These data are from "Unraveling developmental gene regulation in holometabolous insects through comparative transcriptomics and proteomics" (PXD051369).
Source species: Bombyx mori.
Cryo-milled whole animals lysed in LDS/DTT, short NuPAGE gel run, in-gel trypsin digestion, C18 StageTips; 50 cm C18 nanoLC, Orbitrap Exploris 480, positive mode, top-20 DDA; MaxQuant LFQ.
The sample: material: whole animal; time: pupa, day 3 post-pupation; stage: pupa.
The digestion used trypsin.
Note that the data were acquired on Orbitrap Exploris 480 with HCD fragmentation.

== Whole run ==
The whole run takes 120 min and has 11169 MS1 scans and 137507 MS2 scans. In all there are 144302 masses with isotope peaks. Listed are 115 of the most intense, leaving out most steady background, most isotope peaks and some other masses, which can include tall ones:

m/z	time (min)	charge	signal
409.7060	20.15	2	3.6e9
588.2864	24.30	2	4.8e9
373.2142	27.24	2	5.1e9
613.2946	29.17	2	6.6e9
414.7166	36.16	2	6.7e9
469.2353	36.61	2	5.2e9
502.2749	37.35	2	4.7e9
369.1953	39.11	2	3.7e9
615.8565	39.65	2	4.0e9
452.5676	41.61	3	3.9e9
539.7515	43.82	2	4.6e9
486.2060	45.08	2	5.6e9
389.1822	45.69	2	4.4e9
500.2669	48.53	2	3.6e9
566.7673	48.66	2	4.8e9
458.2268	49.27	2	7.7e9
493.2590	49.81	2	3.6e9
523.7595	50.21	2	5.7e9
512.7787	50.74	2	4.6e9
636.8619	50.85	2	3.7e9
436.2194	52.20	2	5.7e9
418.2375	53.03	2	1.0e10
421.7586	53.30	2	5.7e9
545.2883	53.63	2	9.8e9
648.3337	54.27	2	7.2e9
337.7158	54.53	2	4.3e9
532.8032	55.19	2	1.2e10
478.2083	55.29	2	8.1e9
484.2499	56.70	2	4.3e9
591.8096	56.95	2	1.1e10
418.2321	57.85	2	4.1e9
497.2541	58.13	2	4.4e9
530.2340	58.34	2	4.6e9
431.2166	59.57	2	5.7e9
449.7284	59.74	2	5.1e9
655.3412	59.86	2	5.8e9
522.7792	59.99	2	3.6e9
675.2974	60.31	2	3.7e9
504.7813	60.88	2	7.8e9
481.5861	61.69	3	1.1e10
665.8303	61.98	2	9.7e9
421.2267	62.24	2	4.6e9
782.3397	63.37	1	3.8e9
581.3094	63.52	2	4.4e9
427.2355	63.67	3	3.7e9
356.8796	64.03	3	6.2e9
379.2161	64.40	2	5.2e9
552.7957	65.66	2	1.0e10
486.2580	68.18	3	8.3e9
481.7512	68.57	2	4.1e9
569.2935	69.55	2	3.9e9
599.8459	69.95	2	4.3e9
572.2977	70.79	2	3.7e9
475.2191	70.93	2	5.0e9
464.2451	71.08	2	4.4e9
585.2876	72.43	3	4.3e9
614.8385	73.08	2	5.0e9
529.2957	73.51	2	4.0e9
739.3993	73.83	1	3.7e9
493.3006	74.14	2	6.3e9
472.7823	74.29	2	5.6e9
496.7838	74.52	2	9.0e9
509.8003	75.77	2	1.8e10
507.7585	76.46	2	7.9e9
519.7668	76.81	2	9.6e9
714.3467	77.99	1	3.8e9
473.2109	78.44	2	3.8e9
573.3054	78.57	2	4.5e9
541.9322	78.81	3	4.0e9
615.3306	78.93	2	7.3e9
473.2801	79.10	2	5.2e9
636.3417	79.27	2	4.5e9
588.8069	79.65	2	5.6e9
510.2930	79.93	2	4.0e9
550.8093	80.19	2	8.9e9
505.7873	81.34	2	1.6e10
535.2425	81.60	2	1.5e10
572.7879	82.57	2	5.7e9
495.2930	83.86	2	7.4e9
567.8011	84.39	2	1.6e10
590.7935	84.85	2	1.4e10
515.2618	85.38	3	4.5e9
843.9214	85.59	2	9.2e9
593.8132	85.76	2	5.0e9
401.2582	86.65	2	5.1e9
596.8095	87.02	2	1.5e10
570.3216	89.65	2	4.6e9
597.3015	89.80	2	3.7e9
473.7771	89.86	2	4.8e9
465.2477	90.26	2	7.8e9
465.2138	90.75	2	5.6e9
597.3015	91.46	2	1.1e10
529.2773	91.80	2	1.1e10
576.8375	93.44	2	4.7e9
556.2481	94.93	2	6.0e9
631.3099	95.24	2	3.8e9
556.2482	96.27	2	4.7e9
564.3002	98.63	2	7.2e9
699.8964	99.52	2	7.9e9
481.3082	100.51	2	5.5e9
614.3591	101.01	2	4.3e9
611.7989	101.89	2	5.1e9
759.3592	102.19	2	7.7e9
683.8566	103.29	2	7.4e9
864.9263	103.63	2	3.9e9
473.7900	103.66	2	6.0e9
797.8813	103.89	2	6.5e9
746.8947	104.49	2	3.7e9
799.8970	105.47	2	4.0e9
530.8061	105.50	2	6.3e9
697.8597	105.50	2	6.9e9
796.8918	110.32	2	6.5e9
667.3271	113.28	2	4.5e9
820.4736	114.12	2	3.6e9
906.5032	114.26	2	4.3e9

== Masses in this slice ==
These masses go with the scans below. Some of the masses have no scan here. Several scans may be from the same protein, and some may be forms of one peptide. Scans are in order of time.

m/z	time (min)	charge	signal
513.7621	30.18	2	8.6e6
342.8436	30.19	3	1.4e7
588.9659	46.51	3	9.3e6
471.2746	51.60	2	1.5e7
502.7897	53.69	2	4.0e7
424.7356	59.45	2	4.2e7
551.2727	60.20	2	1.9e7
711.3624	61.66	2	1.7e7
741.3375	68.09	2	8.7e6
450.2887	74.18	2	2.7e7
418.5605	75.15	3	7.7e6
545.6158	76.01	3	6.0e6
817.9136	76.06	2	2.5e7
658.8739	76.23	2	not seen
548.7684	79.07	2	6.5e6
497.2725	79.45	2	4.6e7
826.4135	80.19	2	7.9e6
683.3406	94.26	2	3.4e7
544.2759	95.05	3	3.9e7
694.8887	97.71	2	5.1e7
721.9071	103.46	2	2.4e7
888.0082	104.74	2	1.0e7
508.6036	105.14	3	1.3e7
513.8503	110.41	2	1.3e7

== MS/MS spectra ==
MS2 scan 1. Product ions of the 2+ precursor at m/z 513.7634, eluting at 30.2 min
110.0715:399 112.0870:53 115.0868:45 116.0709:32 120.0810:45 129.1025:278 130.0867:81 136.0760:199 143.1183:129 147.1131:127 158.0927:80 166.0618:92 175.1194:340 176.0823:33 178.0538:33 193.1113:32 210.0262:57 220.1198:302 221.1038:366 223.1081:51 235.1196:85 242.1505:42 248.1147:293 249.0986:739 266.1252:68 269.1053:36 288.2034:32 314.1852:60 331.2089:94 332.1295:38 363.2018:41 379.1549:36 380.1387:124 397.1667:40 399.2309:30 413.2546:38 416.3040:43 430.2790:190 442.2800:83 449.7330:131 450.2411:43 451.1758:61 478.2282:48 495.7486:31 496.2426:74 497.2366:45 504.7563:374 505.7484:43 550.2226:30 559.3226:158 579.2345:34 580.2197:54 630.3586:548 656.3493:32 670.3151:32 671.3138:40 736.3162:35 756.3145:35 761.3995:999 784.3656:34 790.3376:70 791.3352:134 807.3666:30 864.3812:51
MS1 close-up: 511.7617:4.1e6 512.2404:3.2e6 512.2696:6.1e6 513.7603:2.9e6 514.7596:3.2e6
Fragment ions: 175.1194 y1; 331.2089 y3; 430.2790 y4; 559.3226 y5; 630.3586 y6; 761.3995 y7; 449.7330 y8 2+; 266.1252 b2; 397.1667 b3; 158.0927 y1-NH3; 314.1852 y3-NH3; 413.2546 y4-NH3; 248.1147 b2-H2O; 249.0986 b2-NH3; 379.1549 b3-H2O; 380.1387 b3-NH3; 451.1758 b4-NH3; 579.2345 b5-H2O; 580.2197 b5-NH3; 736.3162 b7-NH3; 504.7563 precursor-H2O 2+; 269.1053 HM internal; 332.1295 MAE internal; 110.0715 imm(H); 112.0870 imm(R-NH3)
Proposed sequence: QHMAEVGVR
Probability correct: 99%

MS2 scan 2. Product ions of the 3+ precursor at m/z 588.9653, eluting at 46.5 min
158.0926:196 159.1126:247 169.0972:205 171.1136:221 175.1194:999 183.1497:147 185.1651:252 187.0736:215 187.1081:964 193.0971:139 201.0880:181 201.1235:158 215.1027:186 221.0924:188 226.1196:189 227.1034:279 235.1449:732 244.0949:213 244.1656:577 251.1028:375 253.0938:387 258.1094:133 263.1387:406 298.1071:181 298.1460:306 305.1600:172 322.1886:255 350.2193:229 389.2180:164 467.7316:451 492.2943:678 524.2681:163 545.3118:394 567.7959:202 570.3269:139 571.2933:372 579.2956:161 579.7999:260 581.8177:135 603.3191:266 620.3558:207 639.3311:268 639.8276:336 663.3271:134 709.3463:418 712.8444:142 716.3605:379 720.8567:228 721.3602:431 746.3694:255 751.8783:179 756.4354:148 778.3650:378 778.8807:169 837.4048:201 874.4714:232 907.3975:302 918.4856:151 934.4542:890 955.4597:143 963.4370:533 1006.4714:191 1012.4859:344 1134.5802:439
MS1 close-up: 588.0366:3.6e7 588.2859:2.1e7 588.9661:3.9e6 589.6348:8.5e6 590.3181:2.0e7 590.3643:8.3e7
Fragment ions: 746.3694 y6; 874.4714 y7; 1134.5802 y9; 567.7959 y9 2+; 603.3191 y10 2+; 716.3605 y12 2+; 751.8783 y13 2+; 263.1387 b2; 235.1449 a2
Proposed sequence: VYAPEAPYKDQEQVK
Probability correct: 90%

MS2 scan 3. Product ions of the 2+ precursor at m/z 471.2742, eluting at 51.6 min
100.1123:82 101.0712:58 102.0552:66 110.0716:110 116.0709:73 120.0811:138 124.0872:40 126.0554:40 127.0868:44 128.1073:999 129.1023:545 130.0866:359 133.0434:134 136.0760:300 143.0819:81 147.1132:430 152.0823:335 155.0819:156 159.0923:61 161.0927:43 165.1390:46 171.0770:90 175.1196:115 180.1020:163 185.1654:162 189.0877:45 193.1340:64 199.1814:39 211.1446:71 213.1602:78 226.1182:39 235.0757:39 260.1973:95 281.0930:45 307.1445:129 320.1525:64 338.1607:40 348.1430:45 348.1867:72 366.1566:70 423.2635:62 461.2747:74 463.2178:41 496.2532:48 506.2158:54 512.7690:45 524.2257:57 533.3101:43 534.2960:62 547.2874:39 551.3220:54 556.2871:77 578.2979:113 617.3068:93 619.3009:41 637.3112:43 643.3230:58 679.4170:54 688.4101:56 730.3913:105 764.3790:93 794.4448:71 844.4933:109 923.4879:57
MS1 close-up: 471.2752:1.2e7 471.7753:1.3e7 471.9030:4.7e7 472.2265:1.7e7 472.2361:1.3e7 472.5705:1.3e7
Fragment ions: 147.1132 y1; 348.1867 y4; 461.2747 y5; 688.4101 y7; 844.4933 y9; 155.0819 b2; 129.1023 y1-H2O; 130.0866 y1-NH3; 127.0868 a2
Proposed sequence: PGVNIIGGSK
Probability correct: 99%

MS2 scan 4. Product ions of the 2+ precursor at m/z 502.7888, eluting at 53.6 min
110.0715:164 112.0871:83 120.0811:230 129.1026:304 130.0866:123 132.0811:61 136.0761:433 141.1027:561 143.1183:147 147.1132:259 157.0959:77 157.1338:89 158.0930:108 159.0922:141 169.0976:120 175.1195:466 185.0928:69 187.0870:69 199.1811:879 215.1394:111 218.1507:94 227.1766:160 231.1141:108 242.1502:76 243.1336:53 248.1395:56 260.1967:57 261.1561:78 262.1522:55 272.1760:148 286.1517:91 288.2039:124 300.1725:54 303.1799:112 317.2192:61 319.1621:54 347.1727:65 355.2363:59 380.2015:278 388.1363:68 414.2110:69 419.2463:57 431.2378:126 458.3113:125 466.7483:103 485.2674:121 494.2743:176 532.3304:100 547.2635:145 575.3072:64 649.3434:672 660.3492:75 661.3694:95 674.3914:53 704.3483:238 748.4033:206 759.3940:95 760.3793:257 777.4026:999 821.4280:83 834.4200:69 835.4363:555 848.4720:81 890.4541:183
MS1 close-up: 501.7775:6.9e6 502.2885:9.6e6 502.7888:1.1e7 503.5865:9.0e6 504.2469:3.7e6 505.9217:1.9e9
Fragment ions: 175.1195 y1; 303.1799 y2; 431.2378 y3; 649.3434 y5; 777.4026 y6; 227.1766 b2; 355.2363 b3; 158.0930 y1-NH3; 286.1517 y2-NH3; 414.2110 y3-NH3; 760.3793 y6-NH3; 199.1811 a2; 347.1727 QFA internal; 112.0871 imm(R-NH3); 120.0811 imm(F)
Proposed sequence: LIQFAQQR isolated at M+1
Probability correct: 80%
Competing matches: anything else [20%]

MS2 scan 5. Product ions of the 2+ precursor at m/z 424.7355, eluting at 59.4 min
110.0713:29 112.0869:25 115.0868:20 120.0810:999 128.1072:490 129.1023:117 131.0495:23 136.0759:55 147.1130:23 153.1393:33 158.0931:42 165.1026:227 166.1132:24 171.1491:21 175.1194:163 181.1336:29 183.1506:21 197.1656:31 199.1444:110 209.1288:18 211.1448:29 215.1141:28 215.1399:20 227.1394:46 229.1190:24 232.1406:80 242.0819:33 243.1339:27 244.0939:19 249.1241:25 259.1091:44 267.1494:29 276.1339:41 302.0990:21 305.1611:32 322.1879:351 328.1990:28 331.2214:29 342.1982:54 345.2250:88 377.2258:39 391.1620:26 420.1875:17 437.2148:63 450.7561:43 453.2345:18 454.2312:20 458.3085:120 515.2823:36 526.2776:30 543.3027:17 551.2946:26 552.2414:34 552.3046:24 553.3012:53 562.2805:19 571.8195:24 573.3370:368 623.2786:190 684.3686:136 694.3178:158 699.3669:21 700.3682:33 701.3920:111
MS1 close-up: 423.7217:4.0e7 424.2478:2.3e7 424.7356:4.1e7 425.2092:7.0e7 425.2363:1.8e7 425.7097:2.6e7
Fragment ions: 175.1194 y1; 232.1406 y2; 345.2250 y3; 458.3085 y4; 573.3370 y5; 701.3920 y6; 276.1339 b2; 391.1620 b3; 158.0931 y1-NH3; 215.1141 y2-NH3; 328.1990 y3-NH3; 684.3686 y6-NH3; 342.1982 y6-H2O 2+; 259.1091 b2-NH3; 229.1190 DL internal; 244.0939 QD internal; 112.0869 imm(R-NH3); 120.0810 imm(F)
Proposed sequence: FQDLIGR
Probability correct: 99%

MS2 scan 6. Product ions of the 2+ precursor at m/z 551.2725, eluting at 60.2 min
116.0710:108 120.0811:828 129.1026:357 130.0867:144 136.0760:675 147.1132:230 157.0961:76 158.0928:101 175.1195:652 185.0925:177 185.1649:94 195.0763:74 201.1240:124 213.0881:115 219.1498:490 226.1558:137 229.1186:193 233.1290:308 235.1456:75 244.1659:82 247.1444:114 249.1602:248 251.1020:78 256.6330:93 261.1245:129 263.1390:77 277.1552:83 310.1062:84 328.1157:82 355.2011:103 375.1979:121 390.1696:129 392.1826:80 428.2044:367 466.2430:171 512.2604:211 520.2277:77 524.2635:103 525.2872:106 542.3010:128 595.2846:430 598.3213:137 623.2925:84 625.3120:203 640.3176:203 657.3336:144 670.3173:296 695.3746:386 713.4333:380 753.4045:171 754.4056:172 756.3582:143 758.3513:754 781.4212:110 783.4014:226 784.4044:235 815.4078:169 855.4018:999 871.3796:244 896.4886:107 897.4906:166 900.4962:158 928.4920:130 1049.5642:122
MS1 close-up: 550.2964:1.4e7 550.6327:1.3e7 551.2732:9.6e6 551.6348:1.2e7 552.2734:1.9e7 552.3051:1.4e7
Fragment ions: 175.1195 y1; 466.2430 y3; 595.2846 y4; 758.3513 y5; 855.4018 y6; 428.2044 y6 2+; 247.1444 b2; 158.0928 y1-NH3; 219.1498 a2; 233.1290 PY-CO internal; 261.1245 PY internal; 390.1696 PYE internal; 120.0811 imm(F); 136.0760 imm(Y)
Proposed sequence: VFPYEYQR
Probability correct: 85%
Competing matches: anything else [15%]
Probably mixed in: RPDTAELLLQHAER (3+, m/z 550.30): 375.1979 y3; 512.2604 y4; 640.3176 y5; 670.3173 b6; 753.4045 y6; 783.4014 b7; 896.4886 b8

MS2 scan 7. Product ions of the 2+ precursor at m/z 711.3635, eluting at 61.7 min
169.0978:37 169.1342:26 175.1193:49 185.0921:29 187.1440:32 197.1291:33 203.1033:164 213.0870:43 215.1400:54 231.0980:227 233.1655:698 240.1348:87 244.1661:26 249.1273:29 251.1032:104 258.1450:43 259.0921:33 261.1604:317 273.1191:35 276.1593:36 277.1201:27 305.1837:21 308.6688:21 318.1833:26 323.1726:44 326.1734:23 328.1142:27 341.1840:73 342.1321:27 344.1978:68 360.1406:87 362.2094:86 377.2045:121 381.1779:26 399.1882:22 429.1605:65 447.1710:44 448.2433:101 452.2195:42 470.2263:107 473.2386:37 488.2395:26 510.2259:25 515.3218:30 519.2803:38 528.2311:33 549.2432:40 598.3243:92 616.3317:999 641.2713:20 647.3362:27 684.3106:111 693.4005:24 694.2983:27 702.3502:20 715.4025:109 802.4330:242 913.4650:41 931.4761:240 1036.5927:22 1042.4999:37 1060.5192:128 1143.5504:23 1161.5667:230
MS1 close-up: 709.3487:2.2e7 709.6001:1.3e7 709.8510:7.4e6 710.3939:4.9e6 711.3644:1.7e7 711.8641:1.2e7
Fragment ions: 276.1593 y2; 377.2045 y3; 448.2433 y4; 519.2803 y5; 616.3317 y6; 308.6688 y6 2+; 715.4025 y7; 802.4330 y8; 931.4761 y9; 1060.5192 y10; 1161.5667 y11; 261.1604 b2; 362.2094 b3; 258.1450 y2-H2O; 598.3243 y6-H2O; 913.4650 y9-H2O; 1042.4999 y10-H2O; 1143.5504 y11-H2O; 344.1978 b3-H2O; 473.2386 b4-H2O; 233.1655 a2; 169.0978 PA internal; 169.1342 VP-CO internal; 187.1440 LT-CO internal; 197.1291 VP internal; 203.1033 TE-CO internal; 213.0870 TE-H2O internal; 215.1400 LT internal; 231.0980 TE internal; 240.1348 PAA internal; 259.0921 EE internal; 341.1840 PAAT internal; 342.1321 TEE-H2O internal; 360.1406 TEE internal; 447.1710 TEES internal; 470.2263 PAATE internal
Proposed sequence: FLTEESVPAATEK
Probability correct: 99%

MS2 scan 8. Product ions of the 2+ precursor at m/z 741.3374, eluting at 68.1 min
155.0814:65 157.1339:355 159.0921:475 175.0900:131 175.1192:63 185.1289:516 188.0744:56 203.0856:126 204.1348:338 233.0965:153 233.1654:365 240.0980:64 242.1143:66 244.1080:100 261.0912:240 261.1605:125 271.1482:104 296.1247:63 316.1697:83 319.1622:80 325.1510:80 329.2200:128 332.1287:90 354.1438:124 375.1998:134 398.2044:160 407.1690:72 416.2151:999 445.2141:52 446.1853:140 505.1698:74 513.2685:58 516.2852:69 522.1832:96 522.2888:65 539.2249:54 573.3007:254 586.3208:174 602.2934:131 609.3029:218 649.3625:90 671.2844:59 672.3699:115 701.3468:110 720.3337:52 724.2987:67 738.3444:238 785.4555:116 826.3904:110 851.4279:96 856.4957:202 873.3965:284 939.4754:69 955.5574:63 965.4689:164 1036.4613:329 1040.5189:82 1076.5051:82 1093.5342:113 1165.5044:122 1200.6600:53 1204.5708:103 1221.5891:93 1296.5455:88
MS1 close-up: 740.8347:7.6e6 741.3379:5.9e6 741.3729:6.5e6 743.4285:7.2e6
Fragment ions: 204.1348 y2; 319.1622 y3; 416.2151 y4; 586.3208 y6; 701.3468 y7; 873.3965 y9; 1036.4613 y10; 1165.5044 y11; 1296.5455 y12; 185.1289 b2; 316.1697 b3; 445.2141 b4; 398.2044 y4-H2O; 157.1339 a2; 332.1287 AME internal
Proposed sequence: IAMEYGDDGLPDGK isolated at M+1
Probability correct: 99%

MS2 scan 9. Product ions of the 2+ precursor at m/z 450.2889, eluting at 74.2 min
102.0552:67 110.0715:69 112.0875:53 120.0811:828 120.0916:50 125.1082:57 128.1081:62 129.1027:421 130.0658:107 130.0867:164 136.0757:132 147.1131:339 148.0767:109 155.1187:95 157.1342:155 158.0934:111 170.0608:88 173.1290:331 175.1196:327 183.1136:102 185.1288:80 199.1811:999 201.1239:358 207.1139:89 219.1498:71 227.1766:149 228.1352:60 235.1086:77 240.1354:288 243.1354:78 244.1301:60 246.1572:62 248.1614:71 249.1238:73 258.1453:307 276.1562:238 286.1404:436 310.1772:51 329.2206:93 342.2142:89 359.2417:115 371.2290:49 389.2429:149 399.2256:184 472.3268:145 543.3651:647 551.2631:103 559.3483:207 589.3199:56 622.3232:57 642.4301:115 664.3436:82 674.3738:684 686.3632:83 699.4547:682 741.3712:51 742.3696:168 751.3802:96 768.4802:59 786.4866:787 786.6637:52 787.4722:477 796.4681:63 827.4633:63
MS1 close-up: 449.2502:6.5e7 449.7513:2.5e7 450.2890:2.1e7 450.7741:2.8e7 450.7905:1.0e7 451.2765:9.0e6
Fragment ions: 175.1196 y1; 246.1572 y2; 359.2417 y3; 472.3268 y4; 543.3651 y5; 642.4301 y6; 699.4547 y7; 786.4866 y8; 201.1239 b2; 258.1453 b3; 158.0934 y1-NH3; 342.2142 y3-NH3; 768.4802 y8-H2O; 183.1136 b2-H2O; 240.1354 b3-H2O; 173.1290 a2; 228.1352 GVA internal; 244.1301 SGV internal; 112.0875 imm(R-NH3)
Proposed sequence: LSGVALLAR
Probability correct: 99%
Probably mixed in: LIDGLLEK (2+, m/z 450.77): 147.1131 y1; 227.1766 b2; 276.1562 y2; 389.2429 y3; 399.2256 b4; 559.3483 y5; 674.3738 y6

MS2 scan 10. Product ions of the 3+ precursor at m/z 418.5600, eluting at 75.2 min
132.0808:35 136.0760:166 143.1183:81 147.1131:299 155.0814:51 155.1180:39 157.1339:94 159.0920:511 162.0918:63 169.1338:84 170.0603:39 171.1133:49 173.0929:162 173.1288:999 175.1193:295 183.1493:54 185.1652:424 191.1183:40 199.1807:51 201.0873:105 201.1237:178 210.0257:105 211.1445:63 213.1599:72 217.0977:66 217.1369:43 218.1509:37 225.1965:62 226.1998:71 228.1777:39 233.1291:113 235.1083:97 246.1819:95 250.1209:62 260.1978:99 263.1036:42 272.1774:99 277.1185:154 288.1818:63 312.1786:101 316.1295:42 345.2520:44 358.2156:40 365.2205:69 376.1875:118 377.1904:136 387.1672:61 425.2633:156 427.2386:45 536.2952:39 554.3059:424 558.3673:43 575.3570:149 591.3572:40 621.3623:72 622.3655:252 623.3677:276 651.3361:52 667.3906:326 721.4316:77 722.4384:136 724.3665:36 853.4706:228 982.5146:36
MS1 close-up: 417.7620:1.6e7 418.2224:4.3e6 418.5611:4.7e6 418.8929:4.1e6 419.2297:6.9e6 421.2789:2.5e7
Fragment ions: 175.1193 y1; 312.1786 y2; 425.2633 y3; 554.3059 y4; 667.3906 y5; 853.4706 y6; 427.2386 y6 2+; 982.5146 y7; 201.1237 b2; 536.2952 y4-H2O; 173.1288 a2; 143.1183 VA-CO internal; 171.1133 VA internal; 173.0929 AE-CO internal; 201.0873 AE internal; 316.1295 EW internal; 387.1672 AEW internal; 159.0920 imm(W)
Proposed sequence: TVAEWIELHR
Probability correct: 99%

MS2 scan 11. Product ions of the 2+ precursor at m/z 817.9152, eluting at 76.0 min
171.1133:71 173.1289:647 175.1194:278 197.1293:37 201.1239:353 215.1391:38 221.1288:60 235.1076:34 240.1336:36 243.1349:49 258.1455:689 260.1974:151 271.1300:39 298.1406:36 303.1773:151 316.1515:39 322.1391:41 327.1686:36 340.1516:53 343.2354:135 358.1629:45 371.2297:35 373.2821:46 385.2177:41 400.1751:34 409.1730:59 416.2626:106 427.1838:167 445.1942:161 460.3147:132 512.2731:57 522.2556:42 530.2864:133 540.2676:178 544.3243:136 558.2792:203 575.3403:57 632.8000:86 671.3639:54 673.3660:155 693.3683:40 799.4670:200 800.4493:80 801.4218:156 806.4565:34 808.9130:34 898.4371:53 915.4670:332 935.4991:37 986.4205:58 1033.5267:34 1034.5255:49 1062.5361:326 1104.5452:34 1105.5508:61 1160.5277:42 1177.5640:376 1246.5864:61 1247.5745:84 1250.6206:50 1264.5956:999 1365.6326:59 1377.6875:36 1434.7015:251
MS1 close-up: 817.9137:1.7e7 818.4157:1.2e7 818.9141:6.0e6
Fragment ions: 175.1194 y1; 303.1773 y2; 416.2626 y3; 544.3243 y4; 673.3660 y5; 801.4218 y6; 915.4670 y7; 1062.5361 y8; 201.1239 b2; 258.1455 b3; 371.2297 b4; 898.4371 y7-NH3; 1246.5864 y10-NH3; 240.1336 b3-H2O; 173.1289 a2; 343.2354 a4; 808.9130 precursor-NH3 2+; 171.1133 IG internal
Proposed sequence: SIGISNFNQEQIQR isolated at M+1
Probability correct: 90%

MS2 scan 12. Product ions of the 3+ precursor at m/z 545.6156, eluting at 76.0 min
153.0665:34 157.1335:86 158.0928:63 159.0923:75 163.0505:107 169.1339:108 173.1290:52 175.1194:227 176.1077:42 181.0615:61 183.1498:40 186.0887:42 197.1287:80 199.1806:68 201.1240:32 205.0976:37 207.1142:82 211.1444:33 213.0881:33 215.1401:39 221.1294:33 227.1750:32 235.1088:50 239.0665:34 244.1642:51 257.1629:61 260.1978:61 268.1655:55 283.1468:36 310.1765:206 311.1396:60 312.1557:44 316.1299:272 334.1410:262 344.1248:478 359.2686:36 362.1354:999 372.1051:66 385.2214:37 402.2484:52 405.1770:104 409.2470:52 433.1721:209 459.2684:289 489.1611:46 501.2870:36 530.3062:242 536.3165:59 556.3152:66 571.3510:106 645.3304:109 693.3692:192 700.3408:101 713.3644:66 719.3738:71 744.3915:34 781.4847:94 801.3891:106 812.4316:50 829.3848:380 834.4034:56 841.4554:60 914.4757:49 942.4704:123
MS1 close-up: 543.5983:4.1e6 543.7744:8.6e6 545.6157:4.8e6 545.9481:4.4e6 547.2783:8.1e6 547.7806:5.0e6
Fragment ions: 175.1194 y1; 402.2484 y4; 459.2684 y5; 530.3062 y6; 693.3692 y7; 385.2214 b3; 700.3408 b5; 829.3848 b6; 942.4704 b7; 158.0928 y1-NH3; 257.1629 y2-NH3; 801.3891 a6; 914.4757 a7; 186.0887 AGG internal; 159.0923 imm(W)
Proposed sequence: LRDWEEIYAGGAVR
Probability correct: 99%

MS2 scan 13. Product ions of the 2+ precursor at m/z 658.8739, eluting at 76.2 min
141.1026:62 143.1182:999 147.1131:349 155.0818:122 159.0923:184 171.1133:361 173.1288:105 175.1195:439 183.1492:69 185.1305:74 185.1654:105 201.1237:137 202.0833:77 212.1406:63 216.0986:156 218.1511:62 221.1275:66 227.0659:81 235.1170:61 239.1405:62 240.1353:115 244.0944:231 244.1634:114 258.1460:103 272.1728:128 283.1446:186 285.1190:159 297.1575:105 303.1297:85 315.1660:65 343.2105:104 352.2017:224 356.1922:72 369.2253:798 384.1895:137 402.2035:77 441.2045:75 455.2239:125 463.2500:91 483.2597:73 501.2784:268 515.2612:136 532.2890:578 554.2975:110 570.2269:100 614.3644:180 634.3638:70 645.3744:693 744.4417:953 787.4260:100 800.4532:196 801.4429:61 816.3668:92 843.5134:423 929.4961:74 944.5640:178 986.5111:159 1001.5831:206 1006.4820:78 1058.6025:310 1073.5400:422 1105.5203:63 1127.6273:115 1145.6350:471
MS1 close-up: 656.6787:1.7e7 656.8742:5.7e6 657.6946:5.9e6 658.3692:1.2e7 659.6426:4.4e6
Fragment ions: 175.1195 y1; 272.1728 y2; 369.2253 y3; 532.2890 y4; 645.3744 y5; 744.4417 y6; 843.5134 y7; 944.5640 y8; 1001.5831 y9; 1058.6025 y10; 1145.6350 y11; 171.1133 b2; 258.1460 b3; 315.1660 b4; 352.2017 y3-NH3; 515.2612 y4-NH3; 1127.6273 y11-H2O; 240.1353 b3-H2O; 297.1575 b4-H2O; 455.2239 b6-H2O; 554.2975 b7-H2O; 143.1182 a2; 173.1288 LS-CO internal; 201.1237 LS internal; 202.0833 SGG internal; 216.0986 GGT internal; 303.1297 SGGT internal
Proposed sequence: GLSGGTVVIYPPR isolated at M+1
Probability correct: 99%

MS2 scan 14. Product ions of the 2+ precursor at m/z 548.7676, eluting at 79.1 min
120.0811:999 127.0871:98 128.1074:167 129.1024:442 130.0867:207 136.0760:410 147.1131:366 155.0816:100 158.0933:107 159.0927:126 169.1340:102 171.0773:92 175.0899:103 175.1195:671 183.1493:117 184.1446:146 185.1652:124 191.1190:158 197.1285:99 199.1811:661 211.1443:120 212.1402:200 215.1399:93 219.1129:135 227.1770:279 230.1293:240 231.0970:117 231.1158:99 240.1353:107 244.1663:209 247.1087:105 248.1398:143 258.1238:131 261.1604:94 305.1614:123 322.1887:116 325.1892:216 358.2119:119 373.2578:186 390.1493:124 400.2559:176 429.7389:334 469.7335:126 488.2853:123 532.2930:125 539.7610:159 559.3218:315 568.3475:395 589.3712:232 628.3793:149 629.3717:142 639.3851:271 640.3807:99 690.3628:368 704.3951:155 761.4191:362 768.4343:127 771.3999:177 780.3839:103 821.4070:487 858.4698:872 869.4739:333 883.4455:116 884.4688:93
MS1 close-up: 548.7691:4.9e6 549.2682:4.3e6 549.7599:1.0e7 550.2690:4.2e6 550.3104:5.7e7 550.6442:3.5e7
Fragment ions: 175.1195 y1; 373.2578 y3; 488.2853 y4; 559.3218 y5; 690.3628 y6; 821.4070 y7; 158.0933 y1-NH3; 258.1238 b2-H2O; 390.1493 b3-NH3; 248.1398 a2; 539.7610 precursor-H2O 2+; 120.0811 imm(F)
Proposed sequence: QFMMADVVR
Probability correct: 99%

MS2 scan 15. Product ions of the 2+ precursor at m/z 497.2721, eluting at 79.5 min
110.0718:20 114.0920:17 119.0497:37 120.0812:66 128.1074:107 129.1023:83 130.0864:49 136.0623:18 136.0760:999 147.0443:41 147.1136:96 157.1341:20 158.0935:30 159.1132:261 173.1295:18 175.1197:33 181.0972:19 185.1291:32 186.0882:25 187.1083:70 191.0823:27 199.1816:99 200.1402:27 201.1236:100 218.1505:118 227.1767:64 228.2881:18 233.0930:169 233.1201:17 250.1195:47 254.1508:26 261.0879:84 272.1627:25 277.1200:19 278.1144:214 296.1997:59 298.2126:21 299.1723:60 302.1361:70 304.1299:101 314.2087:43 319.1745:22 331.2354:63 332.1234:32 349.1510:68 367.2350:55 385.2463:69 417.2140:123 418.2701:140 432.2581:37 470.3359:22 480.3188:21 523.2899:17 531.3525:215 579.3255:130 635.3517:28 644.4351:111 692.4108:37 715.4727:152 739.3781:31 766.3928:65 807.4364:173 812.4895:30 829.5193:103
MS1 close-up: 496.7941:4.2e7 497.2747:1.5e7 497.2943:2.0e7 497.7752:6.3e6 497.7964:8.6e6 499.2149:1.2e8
Fragment ions: 175.1197 y1; 319.1745 y3; 432.2581 y4; 579.3255 y5; 692.4108 y6; 807.4364 y7; 187.1083 b2; 302.1361 b3; 158.0935 y1-NH3; 159.1132 a2; 120.0812 imm(F)
Proposed sequence: SVDIFLSGR
Probability correct: 99%
Probably mixed in: YNALLSLAK (2+, m/z 496.79): 147.1136 y1; 218.1505 y2; 278.1144 b2; 331.2354 y3; 349.1510 b3; 418.2701 y4; 531.3525 y5; 644.4351 y6; 715.4727 y7; 829.5193 y8

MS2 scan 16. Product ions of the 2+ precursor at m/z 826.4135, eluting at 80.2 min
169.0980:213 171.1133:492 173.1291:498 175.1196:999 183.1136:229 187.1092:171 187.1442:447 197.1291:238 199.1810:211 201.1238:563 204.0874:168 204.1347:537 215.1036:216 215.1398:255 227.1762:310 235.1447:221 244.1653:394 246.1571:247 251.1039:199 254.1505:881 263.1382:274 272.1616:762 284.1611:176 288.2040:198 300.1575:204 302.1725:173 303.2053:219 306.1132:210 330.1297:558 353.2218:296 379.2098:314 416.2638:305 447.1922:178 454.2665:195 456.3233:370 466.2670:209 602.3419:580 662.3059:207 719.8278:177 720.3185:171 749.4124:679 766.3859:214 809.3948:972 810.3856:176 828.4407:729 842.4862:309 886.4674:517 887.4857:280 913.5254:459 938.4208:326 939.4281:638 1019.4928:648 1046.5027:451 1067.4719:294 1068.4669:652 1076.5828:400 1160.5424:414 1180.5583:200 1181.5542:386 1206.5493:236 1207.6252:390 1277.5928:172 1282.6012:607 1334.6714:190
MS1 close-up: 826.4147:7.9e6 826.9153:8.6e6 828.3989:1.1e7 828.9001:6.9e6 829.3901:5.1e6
Fragment ions: 204.1347 y2; 303.2053 y3; 466.2670 y4; 766.3859 y7; 938.4208 y9; 1067.4719 y10; 1180.5583 y11; 171.1133 b2; 272.1616 b3; 886.4674 b9; 187.1092 y2-NH3; 254.1505 b3-H2O; 353.2218 b4-H2O; 454.2665 b5-H2O; 244.1653 a3; 284.1611 TVT-H2O internal; 300.1575 LEG internal; 302.1725 TVT internal
Proposed sequence: GITVTLEGDANDYVGK
Probability correct: 99%

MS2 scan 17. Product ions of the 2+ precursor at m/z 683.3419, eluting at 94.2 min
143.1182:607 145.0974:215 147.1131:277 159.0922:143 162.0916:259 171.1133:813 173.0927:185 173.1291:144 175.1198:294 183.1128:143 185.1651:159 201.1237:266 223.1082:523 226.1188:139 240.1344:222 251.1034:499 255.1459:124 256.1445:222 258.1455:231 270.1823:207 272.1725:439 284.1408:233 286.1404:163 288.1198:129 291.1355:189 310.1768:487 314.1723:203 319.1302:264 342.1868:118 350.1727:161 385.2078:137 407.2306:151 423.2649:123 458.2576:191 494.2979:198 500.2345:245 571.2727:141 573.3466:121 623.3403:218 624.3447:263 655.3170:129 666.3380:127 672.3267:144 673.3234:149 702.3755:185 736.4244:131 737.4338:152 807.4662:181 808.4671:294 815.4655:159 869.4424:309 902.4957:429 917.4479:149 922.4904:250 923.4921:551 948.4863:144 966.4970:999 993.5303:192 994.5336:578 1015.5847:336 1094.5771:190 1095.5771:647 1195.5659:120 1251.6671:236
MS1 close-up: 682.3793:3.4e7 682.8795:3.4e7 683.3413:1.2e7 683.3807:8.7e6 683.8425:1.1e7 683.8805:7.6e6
Fragment ions: 175.1198 y1; 272.1725 y2; 458.2576 y3; 342.1868 y5 2+; 869.4424 y6; 966.4970 y7; 1195.5659 y9; 171.1133 b2; 286.1404 b3; 255.1459 y2-NH3; 666.3380 y5-NH3; 143.1182 a2; 258.1455 a3; 159.0922 imm(W)
Proposed sequence: GLDNPWPQWPR
Probability correct: 99%
Probably mixed in: SYVLSLESTLPR (2+, m/z 682.88): 251.1034 b2; 350.1727 b3; 702.3755 y6; 815.4655 y7; 902.4957 y8; 1015.5847 y9

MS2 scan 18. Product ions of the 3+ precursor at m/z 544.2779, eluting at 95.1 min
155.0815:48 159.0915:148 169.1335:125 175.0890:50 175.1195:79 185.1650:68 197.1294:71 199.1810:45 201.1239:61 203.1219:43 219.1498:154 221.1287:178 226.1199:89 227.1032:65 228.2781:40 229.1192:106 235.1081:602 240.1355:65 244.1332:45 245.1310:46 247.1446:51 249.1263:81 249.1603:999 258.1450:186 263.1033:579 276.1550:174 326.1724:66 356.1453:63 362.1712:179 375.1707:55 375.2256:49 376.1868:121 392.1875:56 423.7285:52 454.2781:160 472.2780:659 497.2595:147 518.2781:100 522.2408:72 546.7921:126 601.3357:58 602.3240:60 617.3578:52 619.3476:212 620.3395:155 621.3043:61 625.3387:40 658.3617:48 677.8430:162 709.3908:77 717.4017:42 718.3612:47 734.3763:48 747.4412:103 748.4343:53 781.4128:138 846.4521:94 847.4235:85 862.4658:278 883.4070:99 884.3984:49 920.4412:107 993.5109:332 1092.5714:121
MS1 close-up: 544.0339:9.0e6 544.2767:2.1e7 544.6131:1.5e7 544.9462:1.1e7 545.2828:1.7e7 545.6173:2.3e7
Fragment ions: 276.1550 y2; 375.2256 y3; 472.2780 y4; 619.3476 y5; 747.4412 y6; 862.4658 y7; 993.5109 y8; 497.2595 y8 2+; 1092.5714 y9; 546.7921 y9 2+; 677.8430 y11 2+; 734.3763 y12 2+; 392.1875 b3; 884.3984 b7; 258.1450 y2-H2O; 601.3357 y5-H2O; 602.3240 y5-NH3; 249.1603 a2; 169.1335 PV-CO internal; 197.1294 PV internal; 201.1239 ID-CO internal; 219.1498 FV-CO internal; 229.1192 ID internal; 235.1081 DF-CO internal; 245.1310 FP internal; 247.1446 FV internal; 263.1033 DF internal; 326.1724 PVE internal; 362.1712 DFV internal; 375.1707 MDK internal; 376.1868 IDF internal; 522.2408 MDKF internal
Proposed sequence: YIDFVMDKFPVEK
Probability correct: 99%

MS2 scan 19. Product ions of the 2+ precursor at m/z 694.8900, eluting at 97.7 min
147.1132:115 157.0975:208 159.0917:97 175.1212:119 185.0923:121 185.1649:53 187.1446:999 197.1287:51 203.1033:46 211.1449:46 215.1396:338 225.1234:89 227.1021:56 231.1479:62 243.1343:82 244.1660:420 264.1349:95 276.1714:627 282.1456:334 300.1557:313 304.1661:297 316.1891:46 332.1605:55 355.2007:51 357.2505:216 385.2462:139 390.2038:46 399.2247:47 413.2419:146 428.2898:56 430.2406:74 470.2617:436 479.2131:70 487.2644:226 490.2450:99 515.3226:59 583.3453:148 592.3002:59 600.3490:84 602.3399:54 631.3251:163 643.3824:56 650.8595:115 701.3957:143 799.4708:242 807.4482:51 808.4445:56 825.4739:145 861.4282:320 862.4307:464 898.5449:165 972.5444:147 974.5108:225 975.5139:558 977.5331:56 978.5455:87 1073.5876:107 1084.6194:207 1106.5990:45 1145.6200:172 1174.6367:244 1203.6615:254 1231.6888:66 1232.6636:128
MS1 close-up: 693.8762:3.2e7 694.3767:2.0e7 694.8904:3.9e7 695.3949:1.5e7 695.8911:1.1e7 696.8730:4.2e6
Fragment ions: 147.1132 y1; 244.1660 y2; 470.2617 y4; 583.3453 y5; 825.4739 y7; 413.2419 y7 2+; 972.5444 y8; 1073.5876 y9; 1174.6367 y10; 215.1396 b2; 316.1891 b3; 1145.6200 b10; 355.2007 y3-H2O; 808.4445 y7-NH3; 197.1287 b2-H2O; 399.2247 b4-H2O; 187.1446 a2; 390.2038 FEI internal; 479.2131 TTFE internal
Proposed sequence: TITTFEILPEPK
Probability correct: 99%

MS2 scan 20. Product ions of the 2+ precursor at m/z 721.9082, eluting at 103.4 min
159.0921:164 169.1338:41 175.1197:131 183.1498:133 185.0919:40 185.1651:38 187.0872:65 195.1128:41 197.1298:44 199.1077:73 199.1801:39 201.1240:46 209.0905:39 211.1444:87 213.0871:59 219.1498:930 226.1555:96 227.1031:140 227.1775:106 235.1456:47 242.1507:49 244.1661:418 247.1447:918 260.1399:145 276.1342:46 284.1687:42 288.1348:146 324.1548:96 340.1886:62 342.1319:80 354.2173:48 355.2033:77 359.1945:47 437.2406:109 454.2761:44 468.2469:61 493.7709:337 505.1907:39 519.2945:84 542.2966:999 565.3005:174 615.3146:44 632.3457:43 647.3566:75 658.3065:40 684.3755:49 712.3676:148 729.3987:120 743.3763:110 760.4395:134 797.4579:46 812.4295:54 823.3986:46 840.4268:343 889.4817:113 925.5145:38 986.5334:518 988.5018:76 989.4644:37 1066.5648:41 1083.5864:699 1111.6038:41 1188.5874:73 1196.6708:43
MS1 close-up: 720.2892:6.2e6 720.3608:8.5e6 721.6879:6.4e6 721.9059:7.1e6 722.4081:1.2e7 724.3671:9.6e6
Fragment ions: 244.1661 y2; 519.2945 y4; 647.3566 y5; 760.4395 y6; 889.4817 y7; 986.5334 y8; 493.7709 y8 2+; 1083.5864 y9; 542.2966 y9 2+; 1196.6708 y10; 247.1447 b2; 226.1555 y2-H2O; 354.2173 y3-H2O; 1066.5648 y9-NH3; 219.1498 a2; 183.1498 LP-CO internal; 195.1128 PP internal; 199.1077 PE-CO internal; 209.0905 PE-H2O internal; 211.1444 LP internal; 227.1031 PE internal; 242.1507 LQ internal; 276.1342 QF internal; 324.1548 PPE internal; 340.1886 PEL internal; 437.2406 LPPE internal; 468.2469 PELQ internal; 565.3005 PPELQ internal; 615.3146 PELQF internal; 712.3676 PPELQF internal; 743.3763 PELQFQ internal
Proposed sequence: VFLPPELQFQPK
Probability correct: 99%

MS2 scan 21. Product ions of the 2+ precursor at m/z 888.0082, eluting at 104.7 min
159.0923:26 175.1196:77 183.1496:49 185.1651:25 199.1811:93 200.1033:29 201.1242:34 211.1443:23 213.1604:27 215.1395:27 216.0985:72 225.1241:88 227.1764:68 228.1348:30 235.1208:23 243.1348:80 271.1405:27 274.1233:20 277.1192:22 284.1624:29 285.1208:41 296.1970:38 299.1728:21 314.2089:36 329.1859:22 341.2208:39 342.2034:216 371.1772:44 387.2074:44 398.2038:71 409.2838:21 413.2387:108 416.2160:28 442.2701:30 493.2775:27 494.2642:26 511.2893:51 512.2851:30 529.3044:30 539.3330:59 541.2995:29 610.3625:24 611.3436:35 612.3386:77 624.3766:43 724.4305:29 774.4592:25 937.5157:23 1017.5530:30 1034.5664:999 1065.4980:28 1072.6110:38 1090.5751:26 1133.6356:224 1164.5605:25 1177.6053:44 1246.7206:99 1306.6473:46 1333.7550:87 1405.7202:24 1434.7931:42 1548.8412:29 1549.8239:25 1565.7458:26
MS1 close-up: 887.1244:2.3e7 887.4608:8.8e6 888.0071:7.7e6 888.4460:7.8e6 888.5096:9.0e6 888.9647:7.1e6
Fragment ions: 175.1196 y1; 937.5157 y8; 1034.5664 y9; 1133.6356 y10; 1246.7206 y11; 1333.7550 y12; 1434.7931 y13; 1548.8412 y14; 227.1764 b2; 341.2208 b3; 442.2701 b4; 529.3044 b5; 511.2893 b5-H2O; 624.3766 b6-H2O; 724.4305 b7-NH3; 199.1811 a2; 185.1651 LV-CO internal; 201.1242 SL internal; 213.1604 LV internal; 215.1395 TL internal; 216.0985 NT internal; 228.1348 LN internal; 329.1859 LNT internal; 416.2160 LNTS internal
Proposed sequence: LLNTSLVPYTLQSAVR
Probability correct: 99%

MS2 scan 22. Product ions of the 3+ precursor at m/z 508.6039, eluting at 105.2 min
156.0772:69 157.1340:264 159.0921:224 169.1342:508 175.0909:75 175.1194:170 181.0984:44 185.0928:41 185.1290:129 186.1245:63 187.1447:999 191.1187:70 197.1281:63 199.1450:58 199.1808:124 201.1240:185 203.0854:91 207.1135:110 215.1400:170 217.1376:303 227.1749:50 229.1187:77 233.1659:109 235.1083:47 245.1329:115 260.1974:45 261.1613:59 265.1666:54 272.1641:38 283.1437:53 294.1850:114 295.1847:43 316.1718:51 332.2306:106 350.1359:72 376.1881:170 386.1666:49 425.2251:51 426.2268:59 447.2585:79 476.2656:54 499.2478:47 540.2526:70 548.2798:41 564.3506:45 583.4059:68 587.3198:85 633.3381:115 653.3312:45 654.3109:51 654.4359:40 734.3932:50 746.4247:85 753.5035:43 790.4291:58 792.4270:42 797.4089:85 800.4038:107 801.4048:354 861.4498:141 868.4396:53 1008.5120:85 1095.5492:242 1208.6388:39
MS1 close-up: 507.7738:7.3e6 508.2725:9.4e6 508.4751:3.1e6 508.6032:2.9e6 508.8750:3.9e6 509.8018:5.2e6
Fragment ions: 332.2306 y3; 447.2585 y4; 633.3381 y5; 746.4247 y6; 861.4498 y7; 1008.5120 y8; 1095.5492 y9; 548.2798 y9 2+; 1208.6388 y10; 245.1329 b2; 316.1718 b3; 217.1376 a2; 272.1641 ALS internal; 350.1359 SFD internal; 376.1881 FDL internal; 159.0921 imm(W)
Proposed sequence: LMALSFDLWDGKK
Probability correct: 99%

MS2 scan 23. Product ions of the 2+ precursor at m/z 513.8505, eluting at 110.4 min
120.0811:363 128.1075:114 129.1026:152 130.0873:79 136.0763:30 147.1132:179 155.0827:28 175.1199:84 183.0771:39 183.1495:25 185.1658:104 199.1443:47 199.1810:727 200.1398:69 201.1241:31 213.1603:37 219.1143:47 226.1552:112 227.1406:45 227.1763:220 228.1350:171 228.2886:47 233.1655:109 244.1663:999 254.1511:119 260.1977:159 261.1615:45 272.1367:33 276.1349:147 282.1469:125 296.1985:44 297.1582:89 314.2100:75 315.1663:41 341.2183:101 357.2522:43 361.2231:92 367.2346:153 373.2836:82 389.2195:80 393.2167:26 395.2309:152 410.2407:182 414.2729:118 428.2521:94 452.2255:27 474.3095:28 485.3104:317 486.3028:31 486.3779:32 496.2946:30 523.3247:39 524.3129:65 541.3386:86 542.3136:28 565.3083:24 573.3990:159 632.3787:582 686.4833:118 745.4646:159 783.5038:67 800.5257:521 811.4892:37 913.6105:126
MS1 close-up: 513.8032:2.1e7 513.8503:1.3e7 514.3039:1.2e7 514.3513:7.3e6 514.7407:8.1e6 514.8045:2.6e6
Fragment ions: 147.1132 y1; 260.1977 y2; 373.2836 y3; 573.3990 y5; 686.4833 y6; 800.5257 y7; 913.6105 y8; 227.1763 b2; 341.2183 b3; 541.3386 b5; 129.1026 y1-H2O; 130.0873 y1-NH3; 783.5038 y7-NH3; 523.3247 b5-H2O; 524.3129 b5-NH3; 199.1810 a2; 296.1985 LSL-H2O internal; 297.1582 NLS-H2O internal; 314.2100 LSL internal; 315.1663 NLS internal; 428.2521 LNLS internal
Proposed sequence: LLNLSLILK
Probability correct: 99%

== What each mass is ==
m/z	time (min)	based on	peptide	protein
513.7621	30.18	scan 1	QHMAEVGVR	BmGOGAT
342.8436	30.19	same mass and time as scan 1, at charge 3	QHMAEVGVR	BmGOGAT
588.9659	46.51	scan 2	VYAPEAPYKDQEQVK	Uncharacterized protein (A0A8R2AJP3)
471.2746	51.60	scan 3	PGVNIIGGSK	BmGOGAT
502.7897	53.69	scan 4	LIQFAQQR isolated at M+1 (uncertain)	glycogenin glucosyltransferase (A0A8R2QV66), if the peptide is right
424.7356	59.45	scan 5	FQDLIGR	BmGOGAT
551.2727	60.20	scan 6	VFPYEYQR	BmGOGAT
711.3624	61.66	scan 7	FLTEESVPAATEK	Uncharacterized protein (A0A8R2AJP3)
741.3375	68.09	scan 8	IAMEYGDDGLPDGK isolated at M+1	BmGOGAT
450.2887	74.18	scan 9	LSGVALLAR	Uncharacterized protein (A0A8R2AJP3)
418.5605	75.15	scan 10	TVAEWIELHR	Uncharacterized protein (A0A8R2AJP3)
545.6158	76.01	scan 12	LRDWEEIYAGGAVR	BmGOGAT
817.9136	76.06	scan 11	SIGISNFNQEQIQR isolated at M+1	ald1
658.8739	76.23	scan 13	GLSGGTVVIYPPR isolated at M+1	BmGOGAT
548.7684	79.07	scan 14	QFMMADVVR	Uncharacterized protein (A0A8R2AJP3)
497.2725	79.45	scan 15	SVDIFLSGR	BmGOGAT
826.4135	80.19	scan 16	GITVTLEGDANDYVGK	BmGOGAT
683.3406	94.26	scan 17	GLDNPWPQWPR	BmGOGAT
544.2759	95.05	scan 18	YIDFVMDKFPVEK	Lysophospholipid acyltransferase 5 (A0A8R2QSW1)
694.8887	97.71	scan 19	TITTFEILPEPK	BmGOGAT
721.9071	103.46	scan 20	VFLPPELQFQPK	Uncharacterized protein (A0A8R2AJP3)
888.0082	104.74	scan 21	LLNTSLVPYTLQSAVR	Uncharacterized protein (A0A8R2AJP3)
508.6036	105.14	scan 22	LMALSFDLWDGKK	Lysophospholipid acyltransferase 5 (A0A8R2QSW1)
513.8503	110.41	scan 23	LLNLSLILK	BmGOGAT

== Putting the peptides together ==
- Scans 1, 3, 5, 6, 8, 12, 13, 15, 16, 17, 19 and 23: 12 peptides of glutamate synthase (NADH) (BmGOGAT, Q0KIX8). These scans cover residues 1179-1187, 1189-1195, 1212-1220, 1227-1236, 1286-1299, 1320-1348, 1494-1501, 1569-1582, 1860-1871, 1875-1885 and 2025-2033 of its 2046 residues.
- Scans 2, 7, 9, 10, 14, 20 and 21: 7 peptides of Uncharacterized protein (A0A8R2AJP3). These scans cover residues 80-94, 281-289, 412-424, 451-466, 498-507, 961-969 and 1118-1129 of its 1187 residues.
- Scans 18 and 22: 2 peptides of Lysophospholipid acyltransferase 5 (A0A8R2QSW1). These scans cover residues 140-152 and 198-210 of its 481 residues.